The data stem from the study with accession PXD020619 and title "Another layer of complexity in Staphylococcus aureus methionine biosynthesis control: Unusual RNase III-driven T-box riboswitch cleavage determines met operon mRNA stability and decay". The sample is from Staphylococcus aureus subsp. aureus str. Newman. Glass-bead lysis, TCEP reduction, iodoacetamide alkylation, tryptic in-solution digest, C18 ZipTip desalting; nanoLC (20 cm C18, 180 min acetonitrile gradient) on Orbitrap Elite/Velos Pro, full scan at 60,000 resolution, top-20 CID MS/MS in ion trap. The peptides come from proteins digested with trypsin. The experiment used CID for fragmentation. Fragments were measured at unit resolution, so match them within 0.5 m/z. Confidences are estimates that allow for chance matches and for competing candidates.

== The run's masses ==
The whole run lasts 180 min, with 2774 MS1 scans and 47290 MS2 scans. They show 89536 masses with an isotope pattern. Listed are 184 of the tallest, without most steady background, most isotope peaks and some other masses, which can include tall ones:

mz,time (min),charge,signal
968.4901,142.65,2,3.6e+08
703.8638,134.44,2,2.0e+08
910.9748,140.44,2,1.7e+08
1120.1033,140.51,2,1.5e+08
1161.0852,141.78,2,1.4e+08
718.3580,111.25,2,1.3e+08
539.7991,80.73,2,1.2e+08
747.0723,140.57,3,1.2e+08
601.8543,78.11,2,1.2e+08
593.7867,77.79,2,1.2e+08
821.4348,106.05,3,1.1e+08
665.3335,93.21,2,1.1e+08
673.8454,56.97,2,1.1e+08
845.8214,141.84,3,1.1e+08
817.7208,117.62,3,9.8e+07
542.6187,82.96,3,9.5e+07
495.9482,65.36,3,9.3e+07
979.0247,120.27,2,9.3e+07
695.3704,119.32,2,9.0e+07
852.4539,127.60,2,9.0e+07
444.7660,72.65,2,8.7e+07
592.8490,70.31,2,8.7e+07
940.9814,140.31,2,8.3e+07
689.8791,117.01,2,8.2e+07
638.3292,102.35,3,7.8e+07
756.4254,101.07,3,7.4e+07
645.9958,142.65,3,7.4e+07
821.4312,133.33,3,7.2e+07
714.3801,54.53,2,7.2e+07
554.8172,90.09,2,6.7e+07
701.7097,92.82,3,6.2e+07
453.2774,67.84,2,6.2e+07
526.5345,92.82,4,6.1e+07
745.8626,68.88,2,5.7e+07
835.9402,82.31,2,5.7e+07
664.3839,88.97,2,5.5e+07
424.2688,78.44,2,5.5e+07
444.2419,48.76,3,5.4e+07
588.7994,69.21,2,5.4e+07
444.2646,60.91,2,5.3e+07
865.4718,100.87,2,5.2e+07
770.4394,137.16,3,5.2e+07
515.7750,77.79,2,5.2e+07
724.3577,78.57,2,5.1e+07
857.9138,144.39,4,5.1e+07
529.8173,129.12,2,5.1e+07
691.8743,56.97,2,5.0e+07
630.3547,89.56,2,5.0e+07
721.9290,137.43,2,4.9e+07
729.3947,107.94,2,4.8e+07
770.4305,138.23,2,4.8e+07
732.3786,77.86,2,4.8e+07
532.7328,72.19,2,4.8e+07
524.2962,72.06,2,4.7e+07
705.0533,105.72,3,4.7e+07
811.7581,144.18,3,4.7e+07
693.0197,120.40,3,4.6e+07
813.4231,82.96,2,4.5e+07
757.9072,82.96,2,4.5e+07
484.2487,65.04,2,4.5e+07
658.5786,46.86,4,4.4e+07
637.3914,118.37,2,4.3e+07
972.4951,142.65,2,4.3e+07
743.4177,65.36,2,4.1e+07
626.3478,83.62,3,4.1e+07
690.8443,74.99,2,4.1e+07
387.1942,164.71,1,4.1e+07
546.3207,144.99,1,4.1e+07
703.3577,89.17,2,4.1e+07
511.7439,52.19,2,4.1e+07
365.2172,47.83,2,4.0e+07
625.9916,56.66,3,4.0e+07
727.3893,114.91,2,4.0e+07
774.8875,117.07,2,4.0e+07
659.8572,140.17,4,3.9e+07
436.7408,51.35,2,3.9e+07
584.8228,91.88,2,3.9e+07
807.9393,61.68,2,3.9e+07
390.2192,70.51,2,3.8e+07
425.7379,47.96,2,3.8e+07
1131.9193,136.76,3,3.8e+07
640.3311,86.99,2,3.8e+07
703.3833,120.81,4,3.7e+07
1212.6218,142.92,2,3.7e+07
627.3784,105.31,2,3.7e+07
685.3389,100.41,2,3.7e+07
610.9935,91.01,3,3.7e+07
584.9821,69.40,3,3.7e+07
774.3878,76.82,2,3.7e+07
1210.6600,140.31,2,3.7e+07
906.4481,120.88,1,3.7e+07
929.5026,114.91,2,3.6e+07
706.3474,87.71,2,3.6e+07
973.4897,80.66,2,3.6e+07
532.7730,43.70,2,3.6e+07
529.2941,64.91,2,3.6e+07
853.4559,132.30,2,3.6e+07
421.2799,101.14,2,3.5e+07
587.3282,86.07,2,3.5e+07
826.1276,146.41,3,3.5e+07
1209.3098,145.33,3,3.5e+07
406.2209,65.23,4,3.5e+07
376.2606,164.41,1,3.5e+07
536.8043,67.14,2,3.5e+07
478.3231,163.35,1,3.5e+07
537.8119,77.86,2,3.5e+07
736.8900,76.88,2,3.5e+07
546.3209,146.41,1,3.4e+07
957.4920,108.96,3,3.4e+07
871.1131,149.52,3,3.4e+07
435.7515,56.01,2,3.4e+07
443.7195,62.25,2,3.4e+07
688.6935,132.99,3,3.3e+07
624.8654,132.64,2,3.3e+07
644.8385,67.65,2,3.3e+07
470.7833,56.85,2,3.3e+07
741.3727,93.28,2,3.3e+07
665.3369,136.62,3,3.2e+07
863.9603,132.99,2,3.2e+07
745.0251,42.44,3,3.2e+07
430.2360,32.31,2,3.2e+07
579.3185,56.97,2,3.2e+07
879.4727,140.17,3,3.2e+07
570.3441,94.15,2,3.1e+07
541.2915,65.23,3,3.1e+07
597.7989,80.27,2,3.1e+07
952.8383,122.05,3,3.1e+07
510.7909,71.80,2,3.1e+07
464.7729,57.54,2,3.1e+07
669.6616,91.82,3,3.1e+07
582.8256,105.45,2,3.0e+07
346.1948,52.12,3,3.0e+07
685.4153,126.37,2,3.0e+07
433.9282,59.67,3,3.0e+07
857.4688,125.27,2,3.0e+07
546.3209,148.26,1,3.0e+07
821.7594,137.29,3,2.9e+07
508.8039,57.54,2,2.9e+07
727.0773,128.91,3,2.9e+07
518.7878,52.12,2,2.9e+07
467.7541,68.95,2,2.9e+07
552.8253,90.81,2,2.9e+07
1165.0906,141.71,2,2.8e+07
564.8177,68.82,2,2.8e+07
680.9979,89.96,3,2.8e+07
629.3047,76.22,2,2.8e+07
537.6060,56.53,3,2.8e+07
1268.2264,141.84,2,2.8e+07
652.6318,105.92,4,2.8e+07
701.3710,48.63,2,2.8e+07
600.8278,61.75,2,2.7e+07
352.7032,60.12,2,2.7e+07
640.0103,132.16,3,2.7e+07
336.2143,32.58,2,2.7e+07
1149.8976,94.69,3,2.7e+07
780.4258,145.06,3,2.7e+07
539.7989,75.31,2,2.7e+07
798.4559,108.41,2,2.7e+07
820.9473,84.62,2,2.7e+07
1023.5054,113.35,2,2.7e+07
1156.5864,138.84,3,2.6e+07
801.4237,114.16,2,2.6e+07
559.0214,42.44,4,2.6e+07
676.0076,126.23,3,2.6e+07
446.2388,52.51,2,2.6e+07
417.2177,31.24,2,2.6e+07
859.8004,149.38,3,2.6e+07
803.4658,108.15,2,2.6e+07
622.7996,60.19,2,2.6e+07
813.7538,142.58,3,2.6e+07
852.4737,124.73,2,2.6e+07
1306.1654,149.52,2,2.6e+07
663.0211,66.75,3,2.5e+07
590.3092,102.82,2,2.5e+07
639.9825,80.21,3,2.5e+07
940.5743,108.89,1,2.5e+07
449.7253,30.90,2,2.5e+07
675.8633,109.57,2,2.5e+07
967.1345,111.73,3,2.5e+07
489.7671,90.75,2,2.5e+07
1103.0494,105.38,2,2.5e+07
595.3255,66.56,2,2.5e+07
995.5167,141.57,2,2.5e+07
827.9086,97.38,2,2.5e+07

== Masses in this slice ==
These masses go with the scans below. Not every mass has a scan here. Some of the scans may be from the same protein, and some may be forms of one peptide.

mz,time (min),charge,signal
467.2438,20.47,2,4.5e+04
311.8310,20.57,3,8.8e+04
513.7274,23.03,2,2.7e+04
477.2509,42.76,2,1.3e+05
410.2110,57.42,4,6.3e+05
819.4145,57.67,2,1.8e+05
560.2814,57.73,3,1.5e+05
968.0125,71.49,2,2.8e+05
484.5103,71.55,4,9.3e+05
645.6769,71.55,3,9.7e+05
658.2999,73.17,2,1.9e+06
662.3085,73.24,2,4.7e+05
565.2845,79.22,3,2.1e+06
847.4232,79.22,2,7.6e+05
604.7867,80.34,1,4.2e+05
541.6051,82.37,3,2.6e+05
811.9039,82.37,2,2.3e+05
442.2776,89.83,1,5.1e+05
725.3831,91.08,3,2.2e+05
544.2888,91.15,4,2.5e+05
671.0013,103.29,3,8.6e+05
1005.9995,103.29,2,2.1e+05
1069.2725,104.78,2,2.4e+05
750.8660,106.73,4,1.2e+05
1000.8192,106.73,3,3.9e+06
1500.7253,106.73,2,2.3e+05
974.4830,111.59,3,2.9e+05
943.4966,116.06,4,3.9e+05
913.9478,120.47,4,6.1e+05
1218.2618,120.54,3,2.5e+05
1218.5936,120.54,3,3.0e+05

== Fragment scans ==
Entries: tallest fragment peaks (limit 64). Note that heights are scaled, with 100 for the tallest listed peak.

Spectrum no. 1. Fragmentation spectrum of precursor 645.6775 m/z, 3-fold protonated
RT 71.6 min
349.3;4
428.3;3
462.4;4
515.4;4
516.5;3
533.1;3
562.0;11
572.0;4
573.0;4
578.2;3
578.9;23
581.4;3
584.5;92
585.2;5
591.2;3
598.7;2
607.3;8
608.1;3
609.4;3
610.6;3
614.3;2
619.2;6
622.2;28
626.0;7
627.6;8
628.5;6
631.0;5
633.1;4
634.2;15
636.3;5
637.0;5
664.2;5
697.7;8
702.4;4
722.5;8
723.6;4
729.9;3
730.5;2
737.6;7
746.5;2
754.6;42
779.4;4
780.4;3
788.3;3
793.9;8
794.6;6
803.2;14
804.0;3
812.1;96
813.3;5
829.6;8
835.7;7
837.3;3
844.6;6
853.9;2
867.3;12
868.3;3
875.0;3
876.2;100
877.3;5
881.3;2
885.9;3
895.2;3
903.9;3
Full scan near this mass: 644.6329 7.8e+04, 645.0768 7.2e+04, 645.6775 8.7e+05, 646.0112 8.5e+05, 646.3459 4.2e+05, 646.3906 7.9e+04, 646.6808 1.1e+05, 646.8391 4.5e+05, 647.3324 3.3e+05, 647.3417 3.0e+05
Possible identities:
1. ALKDNGVDREDLFITTK [firm, 99%]
Matched peaks: 349.3 (y3 +TTK), 462.4 (y4 +I), 609.4 (y5 +F), 722.5 (y6 +L), 562.0 (y9 2+ +RED), 754.6 (y13 2+), 812.1 (y14 2+ +D), 876.2 (y15 2+ +K), 584.5 (y15 3+), 622.2 (y16 3+ +L), 428.3 (b4), 803.2 (y14-H2O 2+ or y14-NH3 2+), 867.3 (y15-H2O 2+ or y15-NH3 2+), 723.6 (y6 isotope)

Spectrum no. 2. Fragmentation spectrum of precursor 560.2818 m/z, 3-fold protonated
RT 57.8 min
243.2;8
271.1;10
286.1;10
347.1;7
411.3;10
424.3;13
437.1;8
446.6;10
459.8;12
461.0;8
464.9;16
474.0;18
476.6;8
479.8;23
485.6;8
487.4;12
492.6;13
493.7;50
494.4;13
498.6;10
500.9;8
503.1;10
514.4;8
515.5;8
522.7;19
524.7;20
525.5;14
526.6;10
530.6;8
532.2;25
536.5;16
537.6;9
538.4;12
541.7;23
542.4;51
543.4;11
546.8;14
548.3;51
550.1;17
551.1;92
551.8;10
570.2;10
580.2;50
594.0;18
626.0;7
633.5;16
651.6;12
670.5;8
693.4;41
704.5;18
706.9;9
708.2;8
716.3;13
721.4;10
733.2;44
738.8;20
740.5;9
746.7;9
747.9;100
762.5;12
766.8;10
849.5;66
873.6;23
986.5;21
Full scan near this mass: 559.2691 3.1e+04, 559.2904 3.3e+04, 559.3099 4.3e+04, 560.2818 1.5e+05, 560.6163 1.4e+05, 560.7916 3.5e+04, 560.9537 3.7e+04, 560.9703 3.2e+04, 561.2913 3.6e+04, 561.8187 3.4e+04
Possible identities:
1. ALSSEQKEILSDAC[Carbamidomethyl]K [firm, 99%]
Matched peaks: 580.2 (y5), 693.4 (y6 +L), 347.1 (y6 2+), 532.2 (y9 2+ +KEI), 704.5 (y12 2+ +SEQ), 747.9 (y13 2+ +S), 437.1 (b8 2+), 986.5 (b9 +I), 493.7 (b9 2+), 594.0 (b11 2+ +LS), 651.6 (b12 2+ +D), 766.8 (b14 2+ +AC[Carbamidomethyl])

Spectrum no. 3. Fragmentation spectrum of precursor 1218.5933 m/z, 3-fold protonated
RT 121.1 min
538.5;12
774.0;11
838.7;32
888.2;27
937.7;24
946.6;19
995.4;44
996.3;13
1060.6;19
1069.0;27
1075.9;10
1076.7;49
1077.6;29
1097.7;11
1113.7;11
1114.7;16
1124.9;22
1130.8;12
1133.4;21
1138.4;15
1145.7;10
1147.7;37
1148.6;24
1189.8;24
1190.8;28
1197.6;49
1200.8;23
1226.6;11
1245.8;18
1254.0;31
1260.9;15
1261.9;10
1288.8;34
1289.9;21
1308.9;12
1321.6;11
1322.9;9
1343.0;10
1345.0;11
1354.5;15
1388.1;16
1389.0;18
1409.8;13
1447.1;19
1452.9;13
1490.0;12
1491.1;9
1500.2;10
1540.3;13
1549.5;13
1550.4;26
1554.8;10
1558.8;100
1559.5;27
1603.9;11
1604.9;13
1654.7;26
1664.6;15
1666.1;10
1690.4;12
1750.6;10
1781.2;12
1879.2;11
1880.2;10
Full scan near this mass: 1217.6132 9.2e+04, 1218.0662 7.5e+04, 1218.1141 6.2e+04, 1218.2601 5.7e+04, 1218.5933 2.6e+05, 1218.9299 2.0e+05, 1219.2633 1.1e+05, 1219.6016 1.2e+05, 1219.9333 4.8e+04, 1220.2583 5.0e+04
Possible identities:
1. SIEAHPN[Deamidated]ATVQFNHEVVDFEQLSNGQWEVTVK [tentative, 55%]
2. SIEAHPNATVQFN[Deamidated]HEVVDFEQLSNGQWEVTVK [speculative, 15%]
3. SIEAHPNATVQ[Deamidated]FNHEVVDFEQLSNGQWEVTVK [speculative, 5%]
Positional isomers that this scan does not fully resolve.
Matched peaks for the first candidate: 946.6 (y8), 1060.6 (y9 +N), 1147.7 (y10 +S), 1260.9 (y11 +L), 1389.0 (y12 +Q), 1879.2 (y16), 1452.9 (y25 2+), 1558.8 (y27 2+ +PN[Deamidated]), 538.5 (b5), 838.7 (b15 2+), 995.4 (b18 2+ +VVD), 1069.0 (b19 2+ +F), 1197.6 (b21 2+ +EQ), 1254.0 (b22 2+ +L), 1447.1 (b26 2+), 1540.3 (b27 2+ +W), 1604.9 (b28 2+ +E), 1288.8 (b23-H2O 2+), 1654.7 (b29 2+ or y29-NH3 2+), 1148.6 (y10 isotope), 1261.9 (y11 isotope), 1880.2 (y16 isotope)

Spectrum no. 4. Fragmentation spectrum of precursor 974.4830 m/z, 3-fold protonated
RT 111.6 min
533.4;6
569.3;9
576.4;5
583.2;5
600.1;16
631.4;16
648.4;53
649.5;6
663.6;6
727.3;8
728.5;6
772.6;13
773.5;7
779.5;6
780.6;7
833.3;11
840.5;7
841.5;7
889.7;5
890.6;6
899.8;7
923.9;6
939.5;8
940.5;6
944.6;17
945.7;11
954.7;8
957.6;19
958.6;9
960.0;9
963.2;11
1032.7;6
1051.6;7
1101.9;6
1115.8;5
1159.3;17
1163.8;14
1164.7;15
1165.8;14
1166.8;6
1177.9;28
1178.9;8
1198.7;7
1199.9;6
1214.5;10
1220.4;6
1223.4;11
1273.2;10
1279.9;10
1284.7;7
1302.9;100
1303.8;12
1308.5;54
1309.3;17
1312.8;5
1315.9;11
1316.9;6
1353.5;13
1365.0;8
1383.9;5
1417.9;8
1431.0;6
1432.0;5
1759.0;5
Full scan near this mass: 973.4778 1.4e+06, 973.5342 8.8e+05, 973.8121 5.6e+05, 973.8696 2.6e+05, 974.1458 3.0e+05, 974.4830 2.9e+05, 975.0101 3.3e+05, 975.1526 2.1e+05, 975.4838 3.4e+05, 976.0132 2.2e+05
Possible identities:
1. [Carbamidomethyl]-HLGGFPISGQFLAC[Carbamidomethyl]TNPQVIEQHDAK [speculative, 30%]
2. H[Carbamidomethyl]LGGFPISGQFLAC[Carbamidomethyl]TNPQVIEQHDAK [speculative, 5%]
Positional isomers that this scan does not fully resolve.
Matched peaks for the first candidate: 727.3 (y6), 840.5 (y7 +I), 939.5 (y8 +V), 1164.7 (y10 +PQ), 569.3 (b5), 779.5 (b7 +PI), 1051.6 (b10 +SGQ), 1198.7 (b11 +F), 600.1 (b11 2+), 648.4 (b6-H2O), 649.5 (b6-H2O isotope), 940.5 (y8 isotope)

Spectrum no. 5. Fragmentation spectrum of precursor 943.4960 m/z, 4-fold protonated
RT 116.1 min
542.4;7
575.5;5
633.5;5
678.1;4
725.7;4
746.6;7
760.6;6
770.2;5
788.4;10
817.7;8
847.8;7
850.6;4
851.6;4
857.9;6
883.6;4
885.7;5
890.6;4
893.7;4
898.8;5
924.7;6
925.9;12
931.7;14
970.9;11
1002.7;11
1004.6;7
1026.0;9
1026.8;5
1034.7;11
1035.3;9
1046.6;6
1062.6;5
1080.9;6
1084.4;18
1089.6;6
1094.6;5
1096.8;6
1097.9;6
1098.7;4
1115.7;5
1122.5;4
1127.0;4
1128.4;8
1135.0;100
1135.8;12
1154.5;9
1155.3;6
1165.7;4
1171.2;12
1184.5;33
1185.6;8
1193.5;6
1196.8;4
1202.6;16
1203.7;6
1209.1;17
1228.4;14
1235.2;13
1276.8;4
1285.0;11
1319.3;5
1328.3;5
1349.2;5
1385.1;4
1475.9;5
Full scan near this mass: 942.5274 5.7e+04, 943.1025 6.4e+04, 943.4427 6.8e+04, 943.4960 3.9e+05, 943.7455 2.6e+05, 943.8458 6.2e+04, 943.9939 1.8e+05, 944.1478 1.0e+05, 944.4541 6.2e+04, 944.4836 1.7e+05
Possible identities:
1. LAQLKEEATQLEPVKQSDIDAFISLNQQENEIK as its M+1 isotope [good, 90%]
Matched peaks: 760.6 (y6), 1002.7 (y8 +NQ), 1202.6 (y10 +SL), 1046.6 (y18 2+), 883.6 (b8), 1154.5 (b21 2+), 1228.4 (b22 2+ +F), 1285.0 (b23 2+ +I), 1328.3 (b24 2+ +S), 1171.2 (b31 3+), 1184.5 (y10-H2O), 1094.6 (b10-H2O), 1209.1 (y21 2+ or b32 3+), 1203.7 (y10 isotope)

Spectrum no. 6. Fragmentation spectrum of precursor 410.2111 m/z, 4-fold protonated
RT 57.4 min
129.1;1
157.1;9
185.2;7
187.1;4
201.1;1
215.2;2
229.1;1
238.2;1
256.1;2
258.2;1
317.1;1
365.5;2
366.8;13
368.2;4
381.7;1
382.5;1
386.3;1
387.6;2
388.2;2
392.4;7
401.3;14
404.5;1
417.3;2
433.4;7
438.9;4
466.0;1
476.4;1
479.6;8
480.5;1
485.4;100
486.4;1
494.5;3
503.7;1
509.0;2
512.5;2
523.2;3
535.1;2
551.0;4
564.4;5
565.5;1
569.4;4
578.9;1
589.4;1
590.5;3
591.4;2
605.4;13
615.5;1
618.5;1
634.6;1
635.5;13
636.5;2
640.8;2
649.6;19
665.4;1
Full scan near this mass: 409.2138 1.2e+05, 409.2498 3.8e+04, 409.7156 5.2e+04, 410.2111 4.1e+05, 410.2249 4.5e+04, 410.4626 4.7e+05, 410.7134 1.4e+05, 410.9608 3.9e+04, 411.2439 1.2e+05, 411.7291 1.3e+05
Possible identities:
1. AIGVC[Carbamidomethyl]NFNVHHLEK [tentative, 50%]
2. AIGVC[Carbamidomethyl]NFNVHHIEK [tentative, 50%]
The sequence fits with Ile and with Leu.
Matched peaks for the first candidate: 569.4 (y9 2+), 649.6 (y10 2+ +C[Carbamidomethyl]), 433.4 (y10 3+), 485.4 (y12 3+ +GV), 523.2 (y13 3+ +I), 185.2 (b2 +AI), 157.1 (a2)

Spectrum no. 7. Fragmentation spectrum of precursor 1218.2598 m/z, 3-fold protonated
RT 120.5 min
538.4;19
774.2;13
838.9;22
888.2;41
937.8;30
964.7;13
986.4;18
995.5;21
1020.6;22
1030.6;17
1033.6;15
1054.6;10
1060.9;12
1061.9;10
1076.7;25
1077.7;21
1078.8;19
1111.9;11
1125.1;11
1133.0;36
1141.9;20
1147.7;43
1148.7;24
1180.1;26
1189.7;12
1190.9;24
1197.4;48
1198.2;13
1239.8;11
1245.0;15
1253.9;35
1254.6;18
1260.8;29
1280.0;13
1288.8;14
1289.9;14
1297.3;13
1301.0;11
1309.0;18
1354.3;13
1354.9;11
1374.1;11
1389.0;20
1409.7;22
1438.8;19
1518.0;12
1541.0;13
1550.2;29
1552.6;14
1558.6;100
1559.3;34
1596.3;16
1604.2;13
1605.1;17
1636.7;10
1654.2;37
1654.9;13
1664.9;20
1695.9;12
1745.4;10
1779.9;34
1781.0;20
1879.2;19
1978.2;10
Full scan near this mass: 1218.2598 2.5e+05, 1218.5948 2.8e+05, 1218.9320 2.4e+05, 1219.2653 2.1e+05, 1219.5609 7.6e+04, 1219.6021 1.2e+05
Possible identities:
1. SIEAHPNATVQFNHEVVDFEQLSNGQWEVTVK [firm, 99%]
Matched peaks: 1147.7 (y10), 1260.8 (y11 +L), 1389.0 (y12 +Q), 1518.0 (y13 +E), 1664.9 (y14 +F), 1779.9 (y15 +D), 1879.2 (y16 +V), 1978.2 (y17 +V), 1558.6 (y27 2+), 538.4 (b5), 1020.6 (b10), 1409.7 (b13 +QFN), 774.2 (b14 2+ +H), 888.2 (b16 2+ +EV), 937.8 (b17 2+ +V), 1133.0 (b20 2+ +DFE), 1197.4 (b21 2+ +Q), 1253.9 (b22 2+ +L), 1297.3 (b23 2+ +S), 1354.3 (b24 2+ +N), 1654.2 (b29 2+), 1781.0 (y15 isotope)

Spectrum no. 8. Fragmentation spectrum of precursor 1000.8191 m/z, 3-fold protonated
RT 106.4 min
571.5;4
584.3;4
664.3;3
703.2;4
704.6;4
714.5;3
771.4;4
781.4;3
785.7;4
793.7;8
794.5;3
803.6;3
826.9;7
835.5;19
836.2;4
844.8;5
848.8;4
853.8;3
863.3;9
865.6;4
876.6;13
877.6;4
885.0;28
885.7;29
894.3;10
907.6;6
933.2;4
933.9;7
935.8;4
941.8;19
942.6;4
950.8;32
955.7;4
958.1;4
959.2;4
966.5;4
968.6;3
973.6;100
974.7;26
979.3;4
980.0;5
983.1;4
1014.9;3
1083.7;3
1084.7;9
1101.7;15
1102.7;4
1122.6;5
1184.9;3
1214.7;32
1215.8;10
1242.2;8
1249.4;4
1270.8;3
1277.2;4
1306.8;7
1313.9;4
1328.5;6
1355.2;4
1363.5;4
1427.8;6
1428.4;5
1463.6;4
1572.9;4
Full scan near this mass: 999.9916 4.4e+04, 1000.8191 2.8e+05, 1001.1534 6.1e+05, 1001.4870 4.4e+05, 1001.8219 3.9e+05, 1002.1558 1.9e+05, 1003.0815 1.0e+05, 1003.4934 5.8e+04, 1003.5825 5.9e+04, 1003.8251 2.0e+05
Possible identities:
1. NNAGTGHAALC[Carbamidomethyl]ELNYTVLQPDGSIDIEK [good, 90%]
Matched peaks: 704.6 (y6), 876.6 (y8 +DG), 973.6 (y9 +P), 1101.7 (y10 +Q), 1214.7 (y11 +L), 907.6 (b10), 793.7 (b15 2+), 950.8 (b18 2+ +TVL), 1306.8 (b25 2+), 1427.8 (b27 2+ +IE), 955.7 (y9-H2O), 1083.7 (y10-H2O), 1084.7 (y10-NH3), 835.5 (b16-H2O 2+), 885.0 (b17-H2O 2+), 941.8 (b18-H2O 2+), 894.3 (b17 2+ or y16-H2O 2+), 877.6 (y8 isotope), 974.7 (y9 isotope), 1102.7 (y10 isotope), 1215.8 (y11 isotope)

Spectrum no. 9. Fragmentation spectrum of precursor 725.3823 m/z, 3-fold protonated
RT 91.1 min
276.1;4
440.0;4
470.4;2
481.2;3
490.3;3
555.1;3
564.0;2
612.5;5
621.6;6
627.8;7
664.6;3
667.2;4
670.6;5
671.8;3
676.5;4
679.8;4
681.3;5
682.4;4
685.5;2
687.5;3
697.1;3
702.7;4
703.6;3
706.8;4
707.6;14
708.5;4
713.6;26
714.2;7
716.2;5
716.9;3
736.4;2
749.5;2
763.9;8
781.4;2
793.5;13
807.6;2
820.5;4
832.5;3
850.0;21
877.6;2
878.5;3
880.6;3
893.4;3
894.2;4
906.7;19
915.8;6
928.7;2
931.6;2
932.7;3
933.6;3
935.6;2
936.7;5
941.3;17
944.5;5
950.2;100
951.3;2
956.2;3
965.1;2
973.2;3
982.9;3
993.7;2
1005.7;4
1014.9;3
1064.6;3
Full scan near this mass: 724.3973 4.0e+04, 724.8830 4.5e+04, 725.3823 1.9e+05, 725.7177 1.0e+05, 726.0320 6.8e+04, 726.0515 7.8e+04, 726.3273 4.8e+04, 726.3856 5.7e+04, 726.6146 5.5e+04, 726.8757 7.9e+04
Possible identities:
1. FQSLLNELNLEHHQPLNK [good, 90%]
Matched peaks: 793.5 (y13 2+), 850.0 (y14 2+ +L), 906.7 (y15 2+ +L), 950.2 (y16 2+ +S), 276.1 (b2 +FQ), 832.5 (b7), 941.3 (y16-H2O 2+)

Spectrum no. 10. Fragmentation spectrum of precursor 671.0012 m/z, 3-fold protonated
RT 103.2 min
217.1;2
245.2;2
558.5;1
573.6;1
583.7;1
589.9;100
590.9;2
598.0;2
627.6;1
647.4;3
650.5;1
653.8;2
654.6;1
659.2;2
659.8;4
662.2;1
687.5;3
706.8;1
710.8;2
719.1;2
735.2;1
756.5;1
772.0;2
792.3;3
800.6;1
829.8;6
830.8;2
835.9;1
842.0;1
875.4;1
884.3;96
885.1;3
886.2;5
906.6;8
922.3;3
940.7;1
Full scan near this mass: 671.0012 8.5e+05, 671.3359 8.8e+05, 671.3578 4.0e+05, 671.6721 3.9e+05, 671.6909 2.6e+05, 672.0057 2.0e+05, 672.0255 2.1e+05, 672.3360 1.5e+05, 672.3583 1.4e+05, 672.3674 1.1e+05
Possible identities:
1. MIPSYGESLIEDEKLMR [good, 90%]
Matched peaks: 792.3 (y13 2+), 884.3 (y15 2+ +PS), 589.9 (y15 3+), 245.2 (b2 +MI), 217.1 (a2)

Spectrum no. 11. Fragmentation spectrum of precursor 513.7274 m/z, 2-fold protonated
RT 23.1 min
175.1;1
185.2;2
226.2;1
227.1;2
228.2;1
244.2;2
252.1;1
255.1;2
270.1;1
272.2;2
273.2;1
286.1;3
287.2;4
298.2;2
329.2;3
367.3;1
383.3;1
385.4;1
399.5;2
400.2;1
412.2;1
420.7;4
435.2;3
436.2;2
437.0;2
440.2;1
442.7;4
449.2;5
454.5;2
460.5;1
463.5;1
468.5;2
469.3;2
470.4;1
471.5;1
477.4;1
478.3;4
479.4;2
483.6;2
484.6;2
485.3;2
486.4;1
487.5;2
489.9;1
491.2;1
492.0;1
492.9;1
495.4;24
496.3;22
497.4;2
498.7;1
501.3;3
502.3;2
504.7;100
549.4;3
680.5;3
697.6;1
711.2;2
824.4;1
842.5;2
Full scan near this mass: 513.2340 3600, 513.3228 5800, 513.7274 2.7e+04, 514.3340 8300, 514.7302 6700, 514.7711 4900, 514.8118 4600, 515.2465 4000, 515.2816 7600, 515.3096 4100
Possible identities:
1. EGC[Carbamidomethyl]MNHLR[Label:13C(6)15N(4)] [firm, 99%]
Matched peaks: 298.2 (y2 +LR[Label:13C(6)15N(4)]), 435.2 (y3 +H), 549.4 (y4 +N), 680.5 (y5 +M), 420.7 (y6 2+ +C[Carbamidomethyl]), 449.2 (y7 2+ +G), 478.3 (b4), 329.2 (b3-H2O), 504.7 (precursor-H2O 2+)

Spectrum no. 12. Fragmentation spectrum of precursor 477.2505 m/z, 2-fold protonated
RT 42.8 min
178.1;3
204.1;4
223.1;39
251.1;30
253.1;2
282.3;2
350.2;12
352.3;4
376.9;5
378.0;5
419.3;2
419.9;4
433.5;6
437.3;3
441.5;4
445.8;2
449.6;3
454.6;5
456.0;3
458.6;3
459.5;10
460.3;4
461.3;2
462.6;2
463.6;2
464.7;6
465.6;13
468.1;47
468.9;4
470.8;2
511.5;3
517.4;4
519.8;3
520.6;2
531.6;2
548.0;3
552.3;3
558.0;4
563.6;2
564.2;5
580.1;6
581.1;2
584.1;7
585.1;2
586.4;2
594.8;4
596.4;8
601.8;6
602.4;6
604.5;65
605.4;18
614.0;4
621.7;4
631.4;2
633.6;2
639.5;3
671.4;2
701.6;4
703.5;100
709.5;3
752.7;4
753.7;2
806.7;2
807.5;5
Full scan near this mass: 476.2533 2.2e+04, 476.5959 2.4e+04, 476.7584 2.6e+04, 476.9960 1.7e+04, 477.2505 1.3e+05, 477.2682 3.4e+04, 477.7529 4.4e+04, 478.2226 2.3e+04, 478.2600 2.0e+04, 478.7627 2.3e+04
Possible identities:
1. SYVSEQIK [firm, 99%]
Matched peaks: 517.4 (y4), 604.5 (y5 +S), 703.5 (y6 +V), 251.1 (b2 +SY), 350.2 (b3 +V), 437.3 (b4 +S), 807.5 (b7 +EQI), 586.4 (y5-H2O), 419.3 (b4-H2O), 223.1 (a2), 468.1 (precursor-H2O 2+), 605.4 (y5 isotope)

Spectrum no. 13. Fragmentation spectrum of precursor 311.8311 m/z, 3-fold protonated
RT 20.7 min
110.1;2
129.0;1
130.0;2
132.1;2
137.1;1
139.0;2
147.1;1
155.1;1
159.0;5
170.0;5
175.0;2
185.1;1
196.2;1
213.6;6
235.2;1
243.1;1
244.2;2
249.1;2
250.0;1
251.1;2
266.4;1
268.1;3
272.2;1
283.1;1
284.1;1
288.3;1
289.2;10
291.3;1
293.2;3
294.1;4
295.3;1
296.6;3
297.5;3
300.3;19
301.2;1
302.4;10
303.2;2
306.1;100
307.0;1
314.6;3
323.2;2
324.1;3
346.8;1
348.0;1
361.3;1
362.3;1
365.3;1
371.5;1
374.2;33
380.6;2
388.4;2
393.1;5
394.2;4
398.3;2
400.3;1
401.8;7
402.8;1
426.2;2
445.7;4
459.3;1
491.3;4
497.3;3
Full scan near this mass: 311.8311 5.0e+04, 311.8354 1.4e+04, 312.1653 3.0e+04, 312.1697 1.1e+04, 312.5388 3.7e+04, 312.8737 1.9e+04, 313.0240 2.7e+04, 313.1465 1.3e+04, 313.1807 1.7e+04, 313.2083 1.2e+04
Possible identities:
1. WHLAHNR [firm, 99%]
Matched peaks: 289.2 (y2 +NR), 426.2 (y3 +H), 497.3 (y4 +A), 374.2 (y6 2+ +HL), 324.1 (b2 +WH), 323.2 (b5 2+ +LAH), 110.1 (imm. H)

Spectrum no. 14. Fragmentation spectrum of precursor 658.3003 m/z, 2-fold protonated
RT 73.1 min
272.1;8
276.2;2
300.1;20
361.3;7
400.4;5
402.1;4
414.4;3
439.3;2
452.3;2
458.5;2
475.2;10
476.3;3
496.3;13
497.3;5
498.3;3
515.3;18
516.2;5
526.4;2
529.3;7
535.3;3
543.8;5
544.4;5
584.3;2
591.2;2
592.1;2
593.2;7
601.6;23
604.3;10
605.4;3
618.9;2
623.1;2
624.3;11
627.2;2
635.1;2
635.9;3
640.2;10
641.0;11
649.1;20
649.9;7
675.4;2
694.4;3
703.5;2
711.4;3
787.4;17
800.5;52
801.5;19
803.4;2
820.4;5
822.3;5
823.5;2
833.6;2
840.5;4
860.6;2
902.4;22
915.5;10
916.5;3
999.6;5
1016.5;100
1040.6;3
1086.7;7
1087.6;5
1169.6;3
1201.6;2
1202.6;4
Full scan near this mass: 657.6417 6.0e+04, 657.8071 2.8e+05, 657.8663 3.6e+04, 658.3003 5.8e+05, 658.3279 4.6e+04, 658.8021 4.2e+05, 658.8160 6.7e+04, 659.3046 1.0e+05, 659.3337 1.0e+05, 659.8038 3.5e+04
Possible identities:
1. LWNDYQGYEK [firm, 99%]
Matched peaks: 276.2 (y2 +EK), 439.3 (y3 +Y), 496.3 (y4 +G), 624.3 (y5 +Q), 787.4 (y6 +Y), 902.4 (y7 +D), 1016.5 (y8 +N), 1202.6 (y9 +W), 601.6 (y9 2+), 300.1 (b2 +LW), 414.4 (b3 +N), 529.3 (b4 +D), 820.4 (b6 +YQ), 1040.6 (b8 +GY), 1169.6 (b9 +E), 675.4 (b5-NH3), 272.1 (a2), 649.1 (precursor-H2O 2+), 497.3 (y4 isotope)

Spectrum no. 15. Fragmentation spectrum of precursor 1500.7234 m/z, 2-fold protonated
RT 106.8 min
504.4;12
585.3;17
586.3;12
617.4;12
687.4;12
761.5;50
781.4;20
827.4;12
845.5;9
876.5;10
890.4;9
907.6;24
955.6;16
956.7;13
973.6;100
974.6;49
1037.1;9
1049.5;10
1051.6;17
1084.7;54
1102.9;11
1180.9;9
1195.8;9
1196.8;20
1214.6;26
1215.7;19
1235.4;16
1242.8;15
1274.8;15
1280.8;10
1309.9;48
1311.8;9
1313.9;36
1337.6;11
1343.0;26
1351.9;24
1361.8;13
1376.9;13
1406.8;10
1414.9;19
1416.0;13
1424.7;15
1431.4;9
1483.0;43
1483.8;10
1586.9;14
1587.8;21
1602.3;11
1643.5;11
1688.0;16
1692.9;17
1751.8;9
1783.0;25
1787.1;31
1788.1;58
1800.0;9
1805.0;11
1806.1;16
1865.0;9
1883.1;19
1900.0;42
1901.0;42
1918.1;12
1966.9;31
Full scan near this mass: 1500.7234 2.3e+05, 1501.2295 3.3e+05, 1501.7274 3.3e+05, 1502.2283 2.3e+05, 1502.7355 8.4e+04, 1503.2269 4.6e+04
The same neutral mass as scan 8, at another charge and at about the same time. The peaks in common include that scan's b10, y8, y9 and y11.
Possible identities:
1. NNAGTGHAALC[Carbamidomethyl]ELNYTVLQPDGSIDIEK [good, 90%]
Matched peaks: 504.4 (y4), 617.4 (y5 +I), 761.5 (y7 +GS), 876.5 (y8 +D), 973.6 (y9 +P), 1214.6 (y11 +LQ), 1313.9 (y12 +V), 1414.9 (y13 +T), 1805.0 (y16 +LNY), 907.6 (b10), 1309.9 (b13 +C[Carbamidomethyl]EL), 1586.9 (b15 +NY), 1688.0 (b16 +T), 1787.1 (b17 +V), 1900.0 (b18 +L), 687.4 (y6-NH3), 955.6 (y9-H2O), 1084.7 (y10-NH3), 1788.1 (y16-NH3), 890.4 (b10-NH3), 1049.5 (b11-H2O), 1406.8 (b14-NH3), 1883.1 (b18-NH3), 1196.8 (b12 or y11-H2O), 974.6 (y9 isotope), 1215.7 (y11 isotope), 1416.0 (y13 isotope), 1901.0 (b18 isotope)

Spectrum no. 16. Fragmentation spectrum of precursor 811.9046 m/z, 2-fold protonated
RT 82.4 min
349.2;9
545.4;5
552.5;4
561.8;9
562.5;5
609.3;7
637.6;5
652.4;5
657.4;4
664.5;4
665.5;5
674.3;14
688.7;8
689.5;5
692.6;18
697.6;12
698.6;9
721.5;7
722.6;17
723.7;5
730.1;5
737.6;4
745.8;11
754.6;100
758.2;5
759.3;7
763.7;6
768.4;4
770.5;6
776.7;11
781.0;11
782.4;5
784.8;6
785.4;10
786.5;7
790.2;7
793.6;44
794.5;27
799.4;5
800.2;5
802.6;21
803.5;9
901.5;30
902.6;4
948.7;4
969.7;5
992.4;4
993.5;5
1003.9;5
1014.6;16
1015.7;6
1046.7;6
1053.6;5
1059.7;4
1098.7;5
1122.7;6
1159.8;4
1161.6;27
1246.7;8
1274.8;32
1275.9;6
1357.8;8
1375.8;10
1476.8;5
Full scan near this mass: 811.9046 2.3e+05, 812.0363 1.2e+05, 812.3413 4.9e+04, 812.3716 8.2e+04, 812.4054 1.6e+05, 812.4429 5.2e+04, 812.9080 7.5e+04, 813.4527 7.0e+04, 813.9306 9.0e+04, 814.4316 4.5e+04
Against scan 1, the neutral mass is about 312.22 Da lighter. The peaks in common include that scan's y3, y6, y9 2+ and y13 2+.
Possible identities:
1. DNGVDREDLFITTK [firm, 99%]
Matched peaks: 349.2 (y3 +TTK), 722.6 (y6 +LFI), 1122.7 (y9 +RED), 561.8 (y9 2+), 697.6 (y12 2+ +GVD), 754.6 (y13 2+ +N), 657.4 (b6), 786.5 (b7 +E), 901.5 (b8 +D), 1014.6 (b9 +L), 1161.6 (b10 +F), 1274.8 (b11 +I), 1375.8 (b12 +T), 1476.8 (b13 +T), 948.7 (y8-H2O), 745.8 (y13-H2O 2+), 768.4 (b7-H2O), 1357.8 (b12-H2O), 723.7 (y6 isotope), 902.6 (b8 isotope), 1015.7 (b9 isotope), 1275.9 (b11 isotope)

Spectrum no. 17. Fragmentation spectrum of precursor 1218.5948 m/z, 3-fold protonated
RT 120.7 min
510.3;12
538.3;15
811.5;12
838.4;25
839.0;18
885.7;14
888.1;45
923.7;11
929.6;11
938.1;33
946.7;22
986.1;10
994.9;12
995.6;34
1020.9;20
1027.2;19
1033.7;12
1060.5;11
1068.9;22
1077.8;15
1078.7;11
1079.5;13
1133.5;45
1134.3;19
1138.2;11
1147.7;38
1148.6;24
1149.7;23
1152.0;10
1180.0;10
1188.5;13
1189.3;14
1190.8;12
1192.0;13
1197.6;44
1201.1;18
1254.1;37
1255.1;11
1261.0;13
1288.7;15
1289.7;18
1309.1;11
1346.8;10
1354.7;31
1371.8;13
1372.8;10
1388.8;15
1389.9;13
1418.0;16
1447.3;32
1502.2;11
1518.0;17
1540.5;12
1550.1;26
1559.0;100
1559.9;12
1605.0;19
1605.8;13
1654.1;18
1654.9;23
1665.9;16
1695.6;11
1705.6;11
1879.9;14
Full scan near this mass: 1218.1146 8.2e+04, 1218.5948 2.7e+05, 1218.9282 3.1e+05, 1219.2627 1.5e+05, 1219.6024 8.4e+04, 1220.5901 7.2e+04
Relative to scan 7, this peptide measures about 1.01 Da heavier. The peaks in common include that scan's b20 2+, b21 2+, b24 2+, y10, y11, y12, y13 and y27 2+.
Possible identities:
1. SIEAHPNATVQFN[Deamidated]HEVVDFEQLSNGQWEVTVK [tentative, 55%]
2. SIEAHPNATVQFNHEVVDFEQ[Deamidated]LSNGQWEVTVK [speculative, 10%]
3. SIEAHPNATVQ[Deamidated]FNHEVVDFEQLSNGQWEVTVK [speculative, 5%]
Positional isomers that this scan does not fully resolve.
Matched peaks for the first candidate: 946.7 (y8), 1147.7 (y10 +SN), 1261.0 (y11 +L), 1388.8 (y12 +Q), 1518.0 (y13 +E), 1418.0 (y24 2+), 1559.0 (y27 2+ +PNA), 538.3 (b5), 839.0 (b15 2+), 888.1 (b16 2+ +V), 938.1 (b17 2+ +V), 995.6 (b18 2+ +D), 1133.5 (b20 2+ +FE), 1197.6 (b21 2+ +Q), 1354.7 (b24 2+ +LSN), 1447.3 (b26 2+ +GQ), 1540.5 (b27 2+ +W), 1605.0 (b28 2+ +E), 1371.8 (y12-NH3), 1288.7 (b23-H2O 2+), 1060.5 (y9 or b19-H2O 2+), 1372.8 (y12-NH3 isotope), 1389.9 (y12 isotope)

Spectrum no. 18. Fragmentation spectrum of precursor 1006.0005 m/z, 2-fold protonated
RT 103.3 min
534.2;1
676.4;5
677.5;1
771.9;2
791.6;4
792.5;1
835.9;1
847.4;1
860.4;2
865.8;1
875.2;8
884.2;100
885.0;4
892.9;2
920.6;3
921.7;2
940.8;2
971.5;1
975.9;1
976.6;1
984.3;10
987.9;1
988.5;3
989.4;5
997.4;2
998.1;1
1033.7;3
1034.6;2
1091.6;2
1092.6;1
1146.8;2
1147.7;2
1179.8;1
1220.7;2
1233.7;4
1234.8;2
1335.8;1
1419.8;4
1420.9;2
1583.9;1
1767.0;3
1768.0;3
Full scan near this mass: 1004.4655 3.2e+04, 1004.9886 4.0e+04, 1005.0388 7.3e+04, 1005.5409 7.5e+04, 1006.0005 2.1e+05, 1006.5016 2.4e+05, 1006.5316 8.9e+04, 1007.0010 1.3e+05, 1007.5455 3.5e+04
Possible identities:
1. MIPSYGESLIEDEKLMR [firm, 99%]
Matched peaks: 676.4 (y5), 791.6 (y6 +D), 920.6 (y7 +E), 1033.7 (y8 +I), 1146.8 (y9 +L), 1233.7 (y10 +S), 1419.8 (y12 +GE), 1767.0 (y15 +PSY), 884.2 (y15 2+), 940.8 (y16 2+ +I), 1091.6 (b10), 1220.7 (b11 +E), 875.2 (y15-H2O 2+), 847.4 (b8-H2O), 677.5 (y5 isotope), 792.5 (y6 isotope), 921.7 (y7 isotope), 1034.6 (y8 isotope), 1092.6 (b10 isotope), 1147.7 (y9 isotope), 1234.8 (y10 isotope), 1420.9 (y12 isotope), 1768.0 (y15 isotope)

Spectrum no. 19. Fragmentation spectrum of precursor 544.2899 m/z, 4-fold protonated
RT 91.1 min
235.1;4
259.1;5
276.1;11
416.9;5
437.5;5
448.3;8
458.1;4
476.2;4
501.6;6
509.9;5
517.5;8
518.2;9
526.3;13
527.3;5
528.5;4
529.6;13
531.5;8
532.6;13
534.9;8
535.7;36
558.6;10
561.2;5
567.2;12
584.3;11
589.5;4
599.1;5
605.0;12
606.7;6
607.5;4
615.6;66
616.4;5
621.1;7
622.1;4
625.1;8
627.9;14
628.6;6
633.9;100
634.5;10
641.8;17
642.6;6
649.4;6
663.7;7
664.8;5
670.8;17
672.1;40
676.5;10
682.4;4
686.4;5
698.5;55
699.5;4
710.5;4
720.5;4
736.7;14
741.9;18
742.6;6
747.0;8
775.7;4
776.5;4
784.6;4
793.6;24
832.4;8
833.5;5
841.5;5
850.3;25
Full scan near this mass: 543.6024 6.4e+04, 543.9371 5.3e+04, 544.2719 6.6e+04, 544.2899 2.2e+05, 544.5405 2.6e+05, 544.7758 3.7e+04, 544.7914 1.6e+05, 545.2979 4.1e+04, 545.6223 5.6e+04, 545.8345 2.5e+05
The same neutral mass as scan 9, at another charge and at about the same time. Recurring here: scan 9's b2, b7, y13 2+ and y14 2+.
Possible identities:
1. FQSLLNELNLEHHQPLNK [firm, 99%]
Matched peaks: 558.6 (y9 2+), 615.6 (y10 2+ +N), 672.1 (y11 2+ +L), 793.6 (y13 2+ +NE), 529.6 (y13 3+), 850.3 (y14 2+ +L), 567.2 (y14 3+), 605.0 (y15 3+ +L), 633.9 (y16 3+ +S), 676.5 (y17 3+ +Q), 276.1 (b2 +FQ), 476.2 (b4 +SL), 589.5 (b5 +L), 832.4 (b7 +NE), 526.3 (b13 3+), 448.3 (a4 or y11 3+), 736.7 (y12 2+ or y6), 833.5 (b7 isotope)

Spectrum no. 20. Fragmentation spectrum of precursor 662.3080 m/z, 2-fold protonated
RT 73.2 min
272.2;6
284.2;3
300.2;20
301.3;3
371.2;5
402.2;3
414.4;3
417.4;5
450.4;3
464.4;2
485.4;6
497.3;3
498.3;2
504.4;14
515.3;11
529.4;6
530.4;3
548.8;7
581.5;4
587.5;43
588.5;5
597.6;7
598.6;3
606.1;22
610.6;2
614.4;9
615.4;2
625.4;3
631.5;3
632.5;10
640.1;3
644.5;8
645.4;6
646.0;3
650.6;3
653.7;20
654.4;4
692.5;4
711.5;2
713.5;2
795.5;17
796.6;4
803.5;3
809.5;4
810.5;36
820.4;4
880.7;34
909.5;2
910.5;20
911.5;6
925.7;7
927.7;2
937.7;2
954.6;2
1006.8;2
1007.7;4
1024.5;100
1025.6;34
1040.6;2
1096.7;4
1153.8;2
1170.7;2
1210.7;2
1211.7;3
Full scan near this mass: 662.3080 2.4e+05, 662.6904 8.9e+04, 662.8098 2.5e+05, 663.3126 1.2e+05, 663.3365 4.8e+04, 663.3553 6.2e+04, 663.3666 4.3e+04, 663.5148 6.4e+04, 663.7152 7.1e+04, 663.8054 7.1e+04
Relative to scan 14, this peptide measures about 8.02 Da heavier. Shared peaks include scan 14's b2, b3, b4, b6 and b8. Moved by the same mass: that scan's y2 to 284.2, y4 to 504.4, y5 to 632.5, y6 to 795.5, y7 to 910.5.
Possible identities:
1. LWNDYQGYEK[Label:13C(6)15N(2)] [firm, 99%]
Matched peaks: 284.2 (y2 +EK[Label:13C(6)15N(2)]), 504.4 (y4 +GY), 632.5 (y5 +Q), 795.5 (y6 +Y), 910.5 (y7 +D), 1024.5 (y8 +N), 1210.7 (y9 +W), 606.1 (y9 2+), 300.2 (b2 +LW), 414.4 (b3 +N), 529.4 (b4 +D), 692.5 (b5 +Y), 820.4 (b6 +Q), 1040.6 (b8 +GY), 614.4 (y5-H2O), 803.5 (b6-NH3), 272.2 (a2), 653.7 (precursor-H2O 2+), 530.4 (b4 isotope), 796.6 (y6 isotope), 911.5 (y7 isotope), 1025.6 (y8 isotope)

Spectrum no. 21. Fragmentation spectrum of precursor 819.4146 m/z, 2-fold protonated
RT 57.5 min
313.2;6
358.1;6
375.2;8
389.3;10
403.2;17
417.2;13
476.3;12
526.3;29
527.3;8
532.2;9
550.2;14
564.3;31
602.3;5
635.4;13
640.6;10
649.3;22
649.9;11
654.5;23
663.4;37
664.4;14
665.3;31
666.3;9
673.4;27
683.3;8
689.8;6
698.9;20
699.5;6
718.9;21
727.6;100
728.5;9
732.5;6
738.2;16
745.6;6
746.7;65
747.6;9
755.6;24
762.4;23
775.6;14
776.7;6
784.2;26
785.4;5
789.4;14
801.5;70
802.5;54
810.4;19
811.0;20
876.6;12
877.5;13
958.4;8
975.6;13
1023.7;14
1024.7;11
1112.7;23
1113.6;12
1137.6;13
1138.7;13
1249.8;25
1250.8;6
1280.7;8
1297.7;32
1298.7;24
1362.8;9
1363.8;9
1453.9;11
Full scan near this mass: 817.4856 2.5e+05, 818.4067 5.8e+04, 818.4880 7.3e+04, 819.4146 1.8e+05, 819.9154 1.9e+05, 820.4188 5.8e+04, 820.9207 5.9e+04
Possible identities:
1. AIGVC[Carbamidomethyl]NFNVHHLEK [tentative, 50%]
2. AIGVC[Carbamidomethyl]NFNVHHIEK [tentative, 50%]
The sequence fits with Ile and with Leu.
Matched peaks for the first candidate: 389.3 (y3 +LEK), 526.3 (y4 +H), 663.4 (y5 +H), 876.6 (y7 +NV), 1023.7 (y8 +F), 1137.6 (y9 +N), 1297.7 (y10 +C[Carbamidomethyl]), 649.3 (y10 2+), 698.9 (y11 2+ +V), 727.6 (y12 2+ +G), 784.2 (y13 2+ +I), 975.6 (b9), 1112.7 (b10 +H), 1249.8 (b11 +H), 1362.8 (b12 +L), 746.7 (b13 2+ +E), 745.6 (y6-NH3), 1280.7 (y10-NH3), 689.8 (y11-H2O 2+), 958.4 (b9-NH3), 313.2 (a4), 762.4 (b7 or y6), 810.4 (precursor-H2O 2+), 527.3 (y4 isotope), 664.4 (y5 isotope), 1024.7 (y8 isotope), 1113.6 (b10 isotope), 1250.8 (b11 isotope), 1298.7 (y10 isotope), 1363.8 (b12 isotope)

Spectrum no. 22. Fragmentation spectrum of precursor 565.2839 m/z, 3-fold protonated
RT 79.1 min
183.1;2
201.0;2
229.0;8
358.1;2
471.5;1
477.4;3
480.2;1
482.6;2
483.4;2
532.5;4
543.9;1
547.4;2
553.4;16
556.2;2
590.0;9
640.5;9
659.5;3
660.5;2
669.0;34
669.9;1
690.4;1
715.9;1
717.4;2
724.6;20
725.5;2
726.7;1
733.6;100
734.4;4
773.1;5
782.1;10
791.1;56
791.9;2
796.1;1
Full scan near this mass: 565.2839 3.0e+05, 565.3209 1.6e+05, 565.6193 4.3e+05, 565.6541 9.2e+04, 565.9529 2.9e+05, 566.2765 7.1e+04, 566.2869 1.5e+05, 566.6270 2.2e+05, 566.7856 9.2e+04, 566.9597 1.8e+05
Possible identities:
1. IDEGTDVNFGELTRK [firm, 99%]
Matched peaks: 532.5 (y9 2+), 590.0 (y10 2+ +D), 640.5 (y11 2+ +T), 669.0 (y12 2+ +G), 733.6 (y13 2+ +E), 791.1 (y14 2+ +D), 229.0 (b2 +ID), 724.6 (y13-H2O 2+), 782.1 (y14-H2O 2+), 201.0 (a2)

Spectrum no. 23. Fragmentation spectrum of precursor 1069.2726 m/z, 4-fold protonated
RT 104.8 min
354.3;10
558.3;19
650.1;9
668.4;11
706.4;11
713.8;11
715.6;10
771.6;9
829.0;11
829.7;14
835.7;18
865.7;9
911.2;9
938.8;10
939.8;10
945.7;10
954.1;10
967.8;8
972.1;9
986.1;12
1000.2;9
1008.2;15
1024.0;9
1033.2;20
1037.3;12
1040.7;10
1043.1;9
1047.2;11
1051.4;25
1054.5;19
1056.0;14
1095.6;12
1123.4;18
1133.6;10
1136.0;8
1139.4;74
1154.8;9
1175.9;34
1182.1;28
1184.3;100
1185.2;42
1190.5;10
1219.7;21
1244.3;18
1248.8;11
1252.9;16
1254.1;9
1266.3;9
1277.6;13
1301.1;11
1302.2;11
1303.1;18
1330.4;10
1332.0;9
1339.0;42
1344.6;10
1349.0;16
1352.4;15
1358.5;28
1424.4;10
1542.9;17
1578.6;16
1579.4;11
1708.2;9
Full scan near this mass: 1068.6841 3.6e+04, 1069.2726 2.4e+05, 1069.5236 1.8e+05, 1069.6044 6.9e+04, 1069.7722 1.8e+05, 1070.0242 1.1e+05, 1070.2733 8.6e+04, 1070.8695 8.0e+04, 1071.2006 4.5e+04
Possible identities:
1. LMAQSSIKPMVNQIEVHPYFNQQELQEFC[Carbamidomethyl]DRHDIK as its M+1 isotope [tentative, 45%]
2. LMAQSSIKPMVNQIEVHPYFN[Deamidated]QQELQEFC[Carbamidomethyl]DRHDIK [speculative, 20%]
3. LMAQSSIKPMVNQIEVHPYFNQQELQ[Deamidated]EFC[Carbamidomethyl]DRHDIK [speculative, 10%]
4. LMAQSSIKPMVNQIEVHPYFNQQ[Deamidated]ELQEFC[Carbamidomethyl]DRHDIK [speculative, 5%]
A deamidated peptide is hard to tell from a heavier isotope of the unmodified one.
Matched peaks for the first candidate: 668.4 (y5), 1219.7 (y9), 1184.3 (y18 2+), 1252.9 (y19 2+ +H), 1708.2 (y27 2+), 1139.4 (y27 3+), 1277.6 (y31 3+), 771.6 (b14 2+), 954.1 (b17 2+ +EVH), 1339.0 (b33 3+)

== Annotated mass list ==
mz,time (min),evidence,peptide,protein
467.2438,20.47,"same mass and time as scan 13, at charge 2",WHLAHNR,Aldo/keto reductase family protein (A0A0H3K7I4)
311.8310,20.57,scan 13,WHLAHNR,Aldo/keto reductase family protein (A0A0H3K7I4)
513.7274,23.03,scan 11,EGC[Carbamidomethyl]MNHLR[Label:13C(6)15N(4)],mqo2
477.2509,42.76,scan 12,SYVSEQIK,YhaN AAA domain-containing protein (A0A0H3K8Z9)
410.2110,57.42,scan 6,AIGVC[Carbamidomethyl]NFNVHHLEK (I or L uncertain),Aldo/keto reductase family protein (A0A0H3K7I4)
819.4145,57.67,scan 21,AIGVC[Carbamidomethyl]NFNVHHLEK (I or L uncertain),Aldo/keto reductase family protein (A0A0H3K7I4)
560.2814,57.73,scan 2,ALSSEQKEILSDAC[Carbamidomethyl]K,tarI2
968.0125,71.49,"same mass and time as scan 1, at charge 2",ALKDNGVDREDLFITTK,Aldo/keto reductase family protein (A0A0H3K7I4)
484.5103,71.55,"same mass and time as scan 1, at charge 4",ALKDNGVDREDLFITTK,Aldo/keto reductase family protein (A0A0H3K7I4)
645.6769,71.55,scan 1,ALKDNGVDREDLFITTK,Aldo/keto reductase family protein (A0A0H3K7I4)
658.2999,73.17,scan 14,LWNDYQGYEK,Aldo/keto reductase family protein (A0A0H3K7I4)
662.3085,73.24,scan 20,LWNDYQGYEK[Label:13C(6)15N(2)],Aldo/keto reductase family protein (A0A0H3K7I4)
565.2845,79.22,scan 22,IDEGTDVNFGELTRK,mqo2
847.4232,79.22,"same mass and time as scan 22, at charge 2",IDEGTDVNFGELTRK,mqo2
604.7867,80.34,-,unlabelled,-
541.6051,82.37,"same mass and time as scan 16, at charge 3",DNGVDREDLFITTK,Aldo/keto reductase family protein (A0A0H3K7I4)
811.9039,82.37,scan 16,DNGVDREDLFITTK,Aldo/keto reductase family protein (A0A0H3K7I4)
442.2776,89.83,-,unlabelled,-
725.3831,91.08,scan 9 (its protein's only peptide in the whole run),FQSLLNELNLEHHQPLNK,Uncharacterized protein (A0A0H3K7V4) (rests on one peptide)
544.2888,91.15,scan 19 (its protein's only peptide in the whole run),FQSLLNELNLEHHQPLNK,Uncharacterized protein (A0A0H3K7V4) (rests on one peptide)
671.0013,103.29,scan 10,MIPSYGESLIEDEKLMR,mqo2
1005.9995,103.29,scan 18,MIPSYGESLIEDEKLMR,mqo2
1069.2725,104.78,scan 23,LMAQSSIKPMVNQIEVHPYFNQQELQEFC[Carbamidomethyl]DRHDIK as its M+1 isotope (only a guess),"Aldo/keto reductase family protein (A0A0H3K7I4), if the peptide is right"
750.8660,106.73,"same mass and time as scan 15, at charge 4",NNAGTGHAALC[Carbamidomethyl]ELNYTVLQPDGSIDIEK,mqo2
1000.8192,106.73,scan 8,NNAGTGHAALC[Carbamidomethyl]ELNYTVLQPDGSIDIEK,mqo2
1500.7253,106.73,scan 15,NNAGTGHAALC[Carbamidomethyl]ELNYTVLQPDGSIDIEK,mqo2
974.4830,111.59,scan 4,[Carbamidomethyl]-HLGGFPISGQFLAC[Carbamidomethyl]TNPQVIEQHDAK (only a guess),"mqo2, if the peptide is right"
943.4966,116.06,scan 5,LAQLKEEATQLEPVKQSDIDAFISLNQQENEIK as its M+1 isotope,YhaN AAA domain-containing protein (A0A0H3K8Z9)
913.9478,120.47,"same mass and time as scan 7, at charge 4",SIEAHPNATVQFNHEVVDFEQLSNGQWEVTVK,mqo2
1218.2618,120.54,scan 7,SIEAHPNATVQFNHEVVDFEQLSNGQWEVTVK,mqo2
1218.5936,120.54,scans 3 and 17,SIEAHPNATVQFN[Deamidated]HEVVDFEQLSNGQWEVTVK (uncertain),"mqo2, if the peptide is right"

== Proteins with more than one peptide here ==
- Scans 1, 6, 13, 14, 16, 20 and 21: 5 peptides of Aldo/keto reductase family protein (NWMN_0672, A0A0H3K7I4). These scans cover residues 59-85, 135-148 and 220-226 of its 279 residues. Scan 23 may belong here too.
- Scans 5 and 12: 2 peptides of YhaN AAA domain-containing protein (NWMN_1735, A0A0H3K8Z9). These scans cover residues 295-327 and 371-378 of its 978 residues.
- Scans 7, 8, 10, 11, 15, 18 and 22: 5 peptides of Probable malate:quinone oxidoreductase 2 (mqo2, P65424). These scans cover residues 52-79, 176-190, 194-225, 371-378 and 465-481 of its 498 residues. Scans 3, 4 and 17 may belong here too.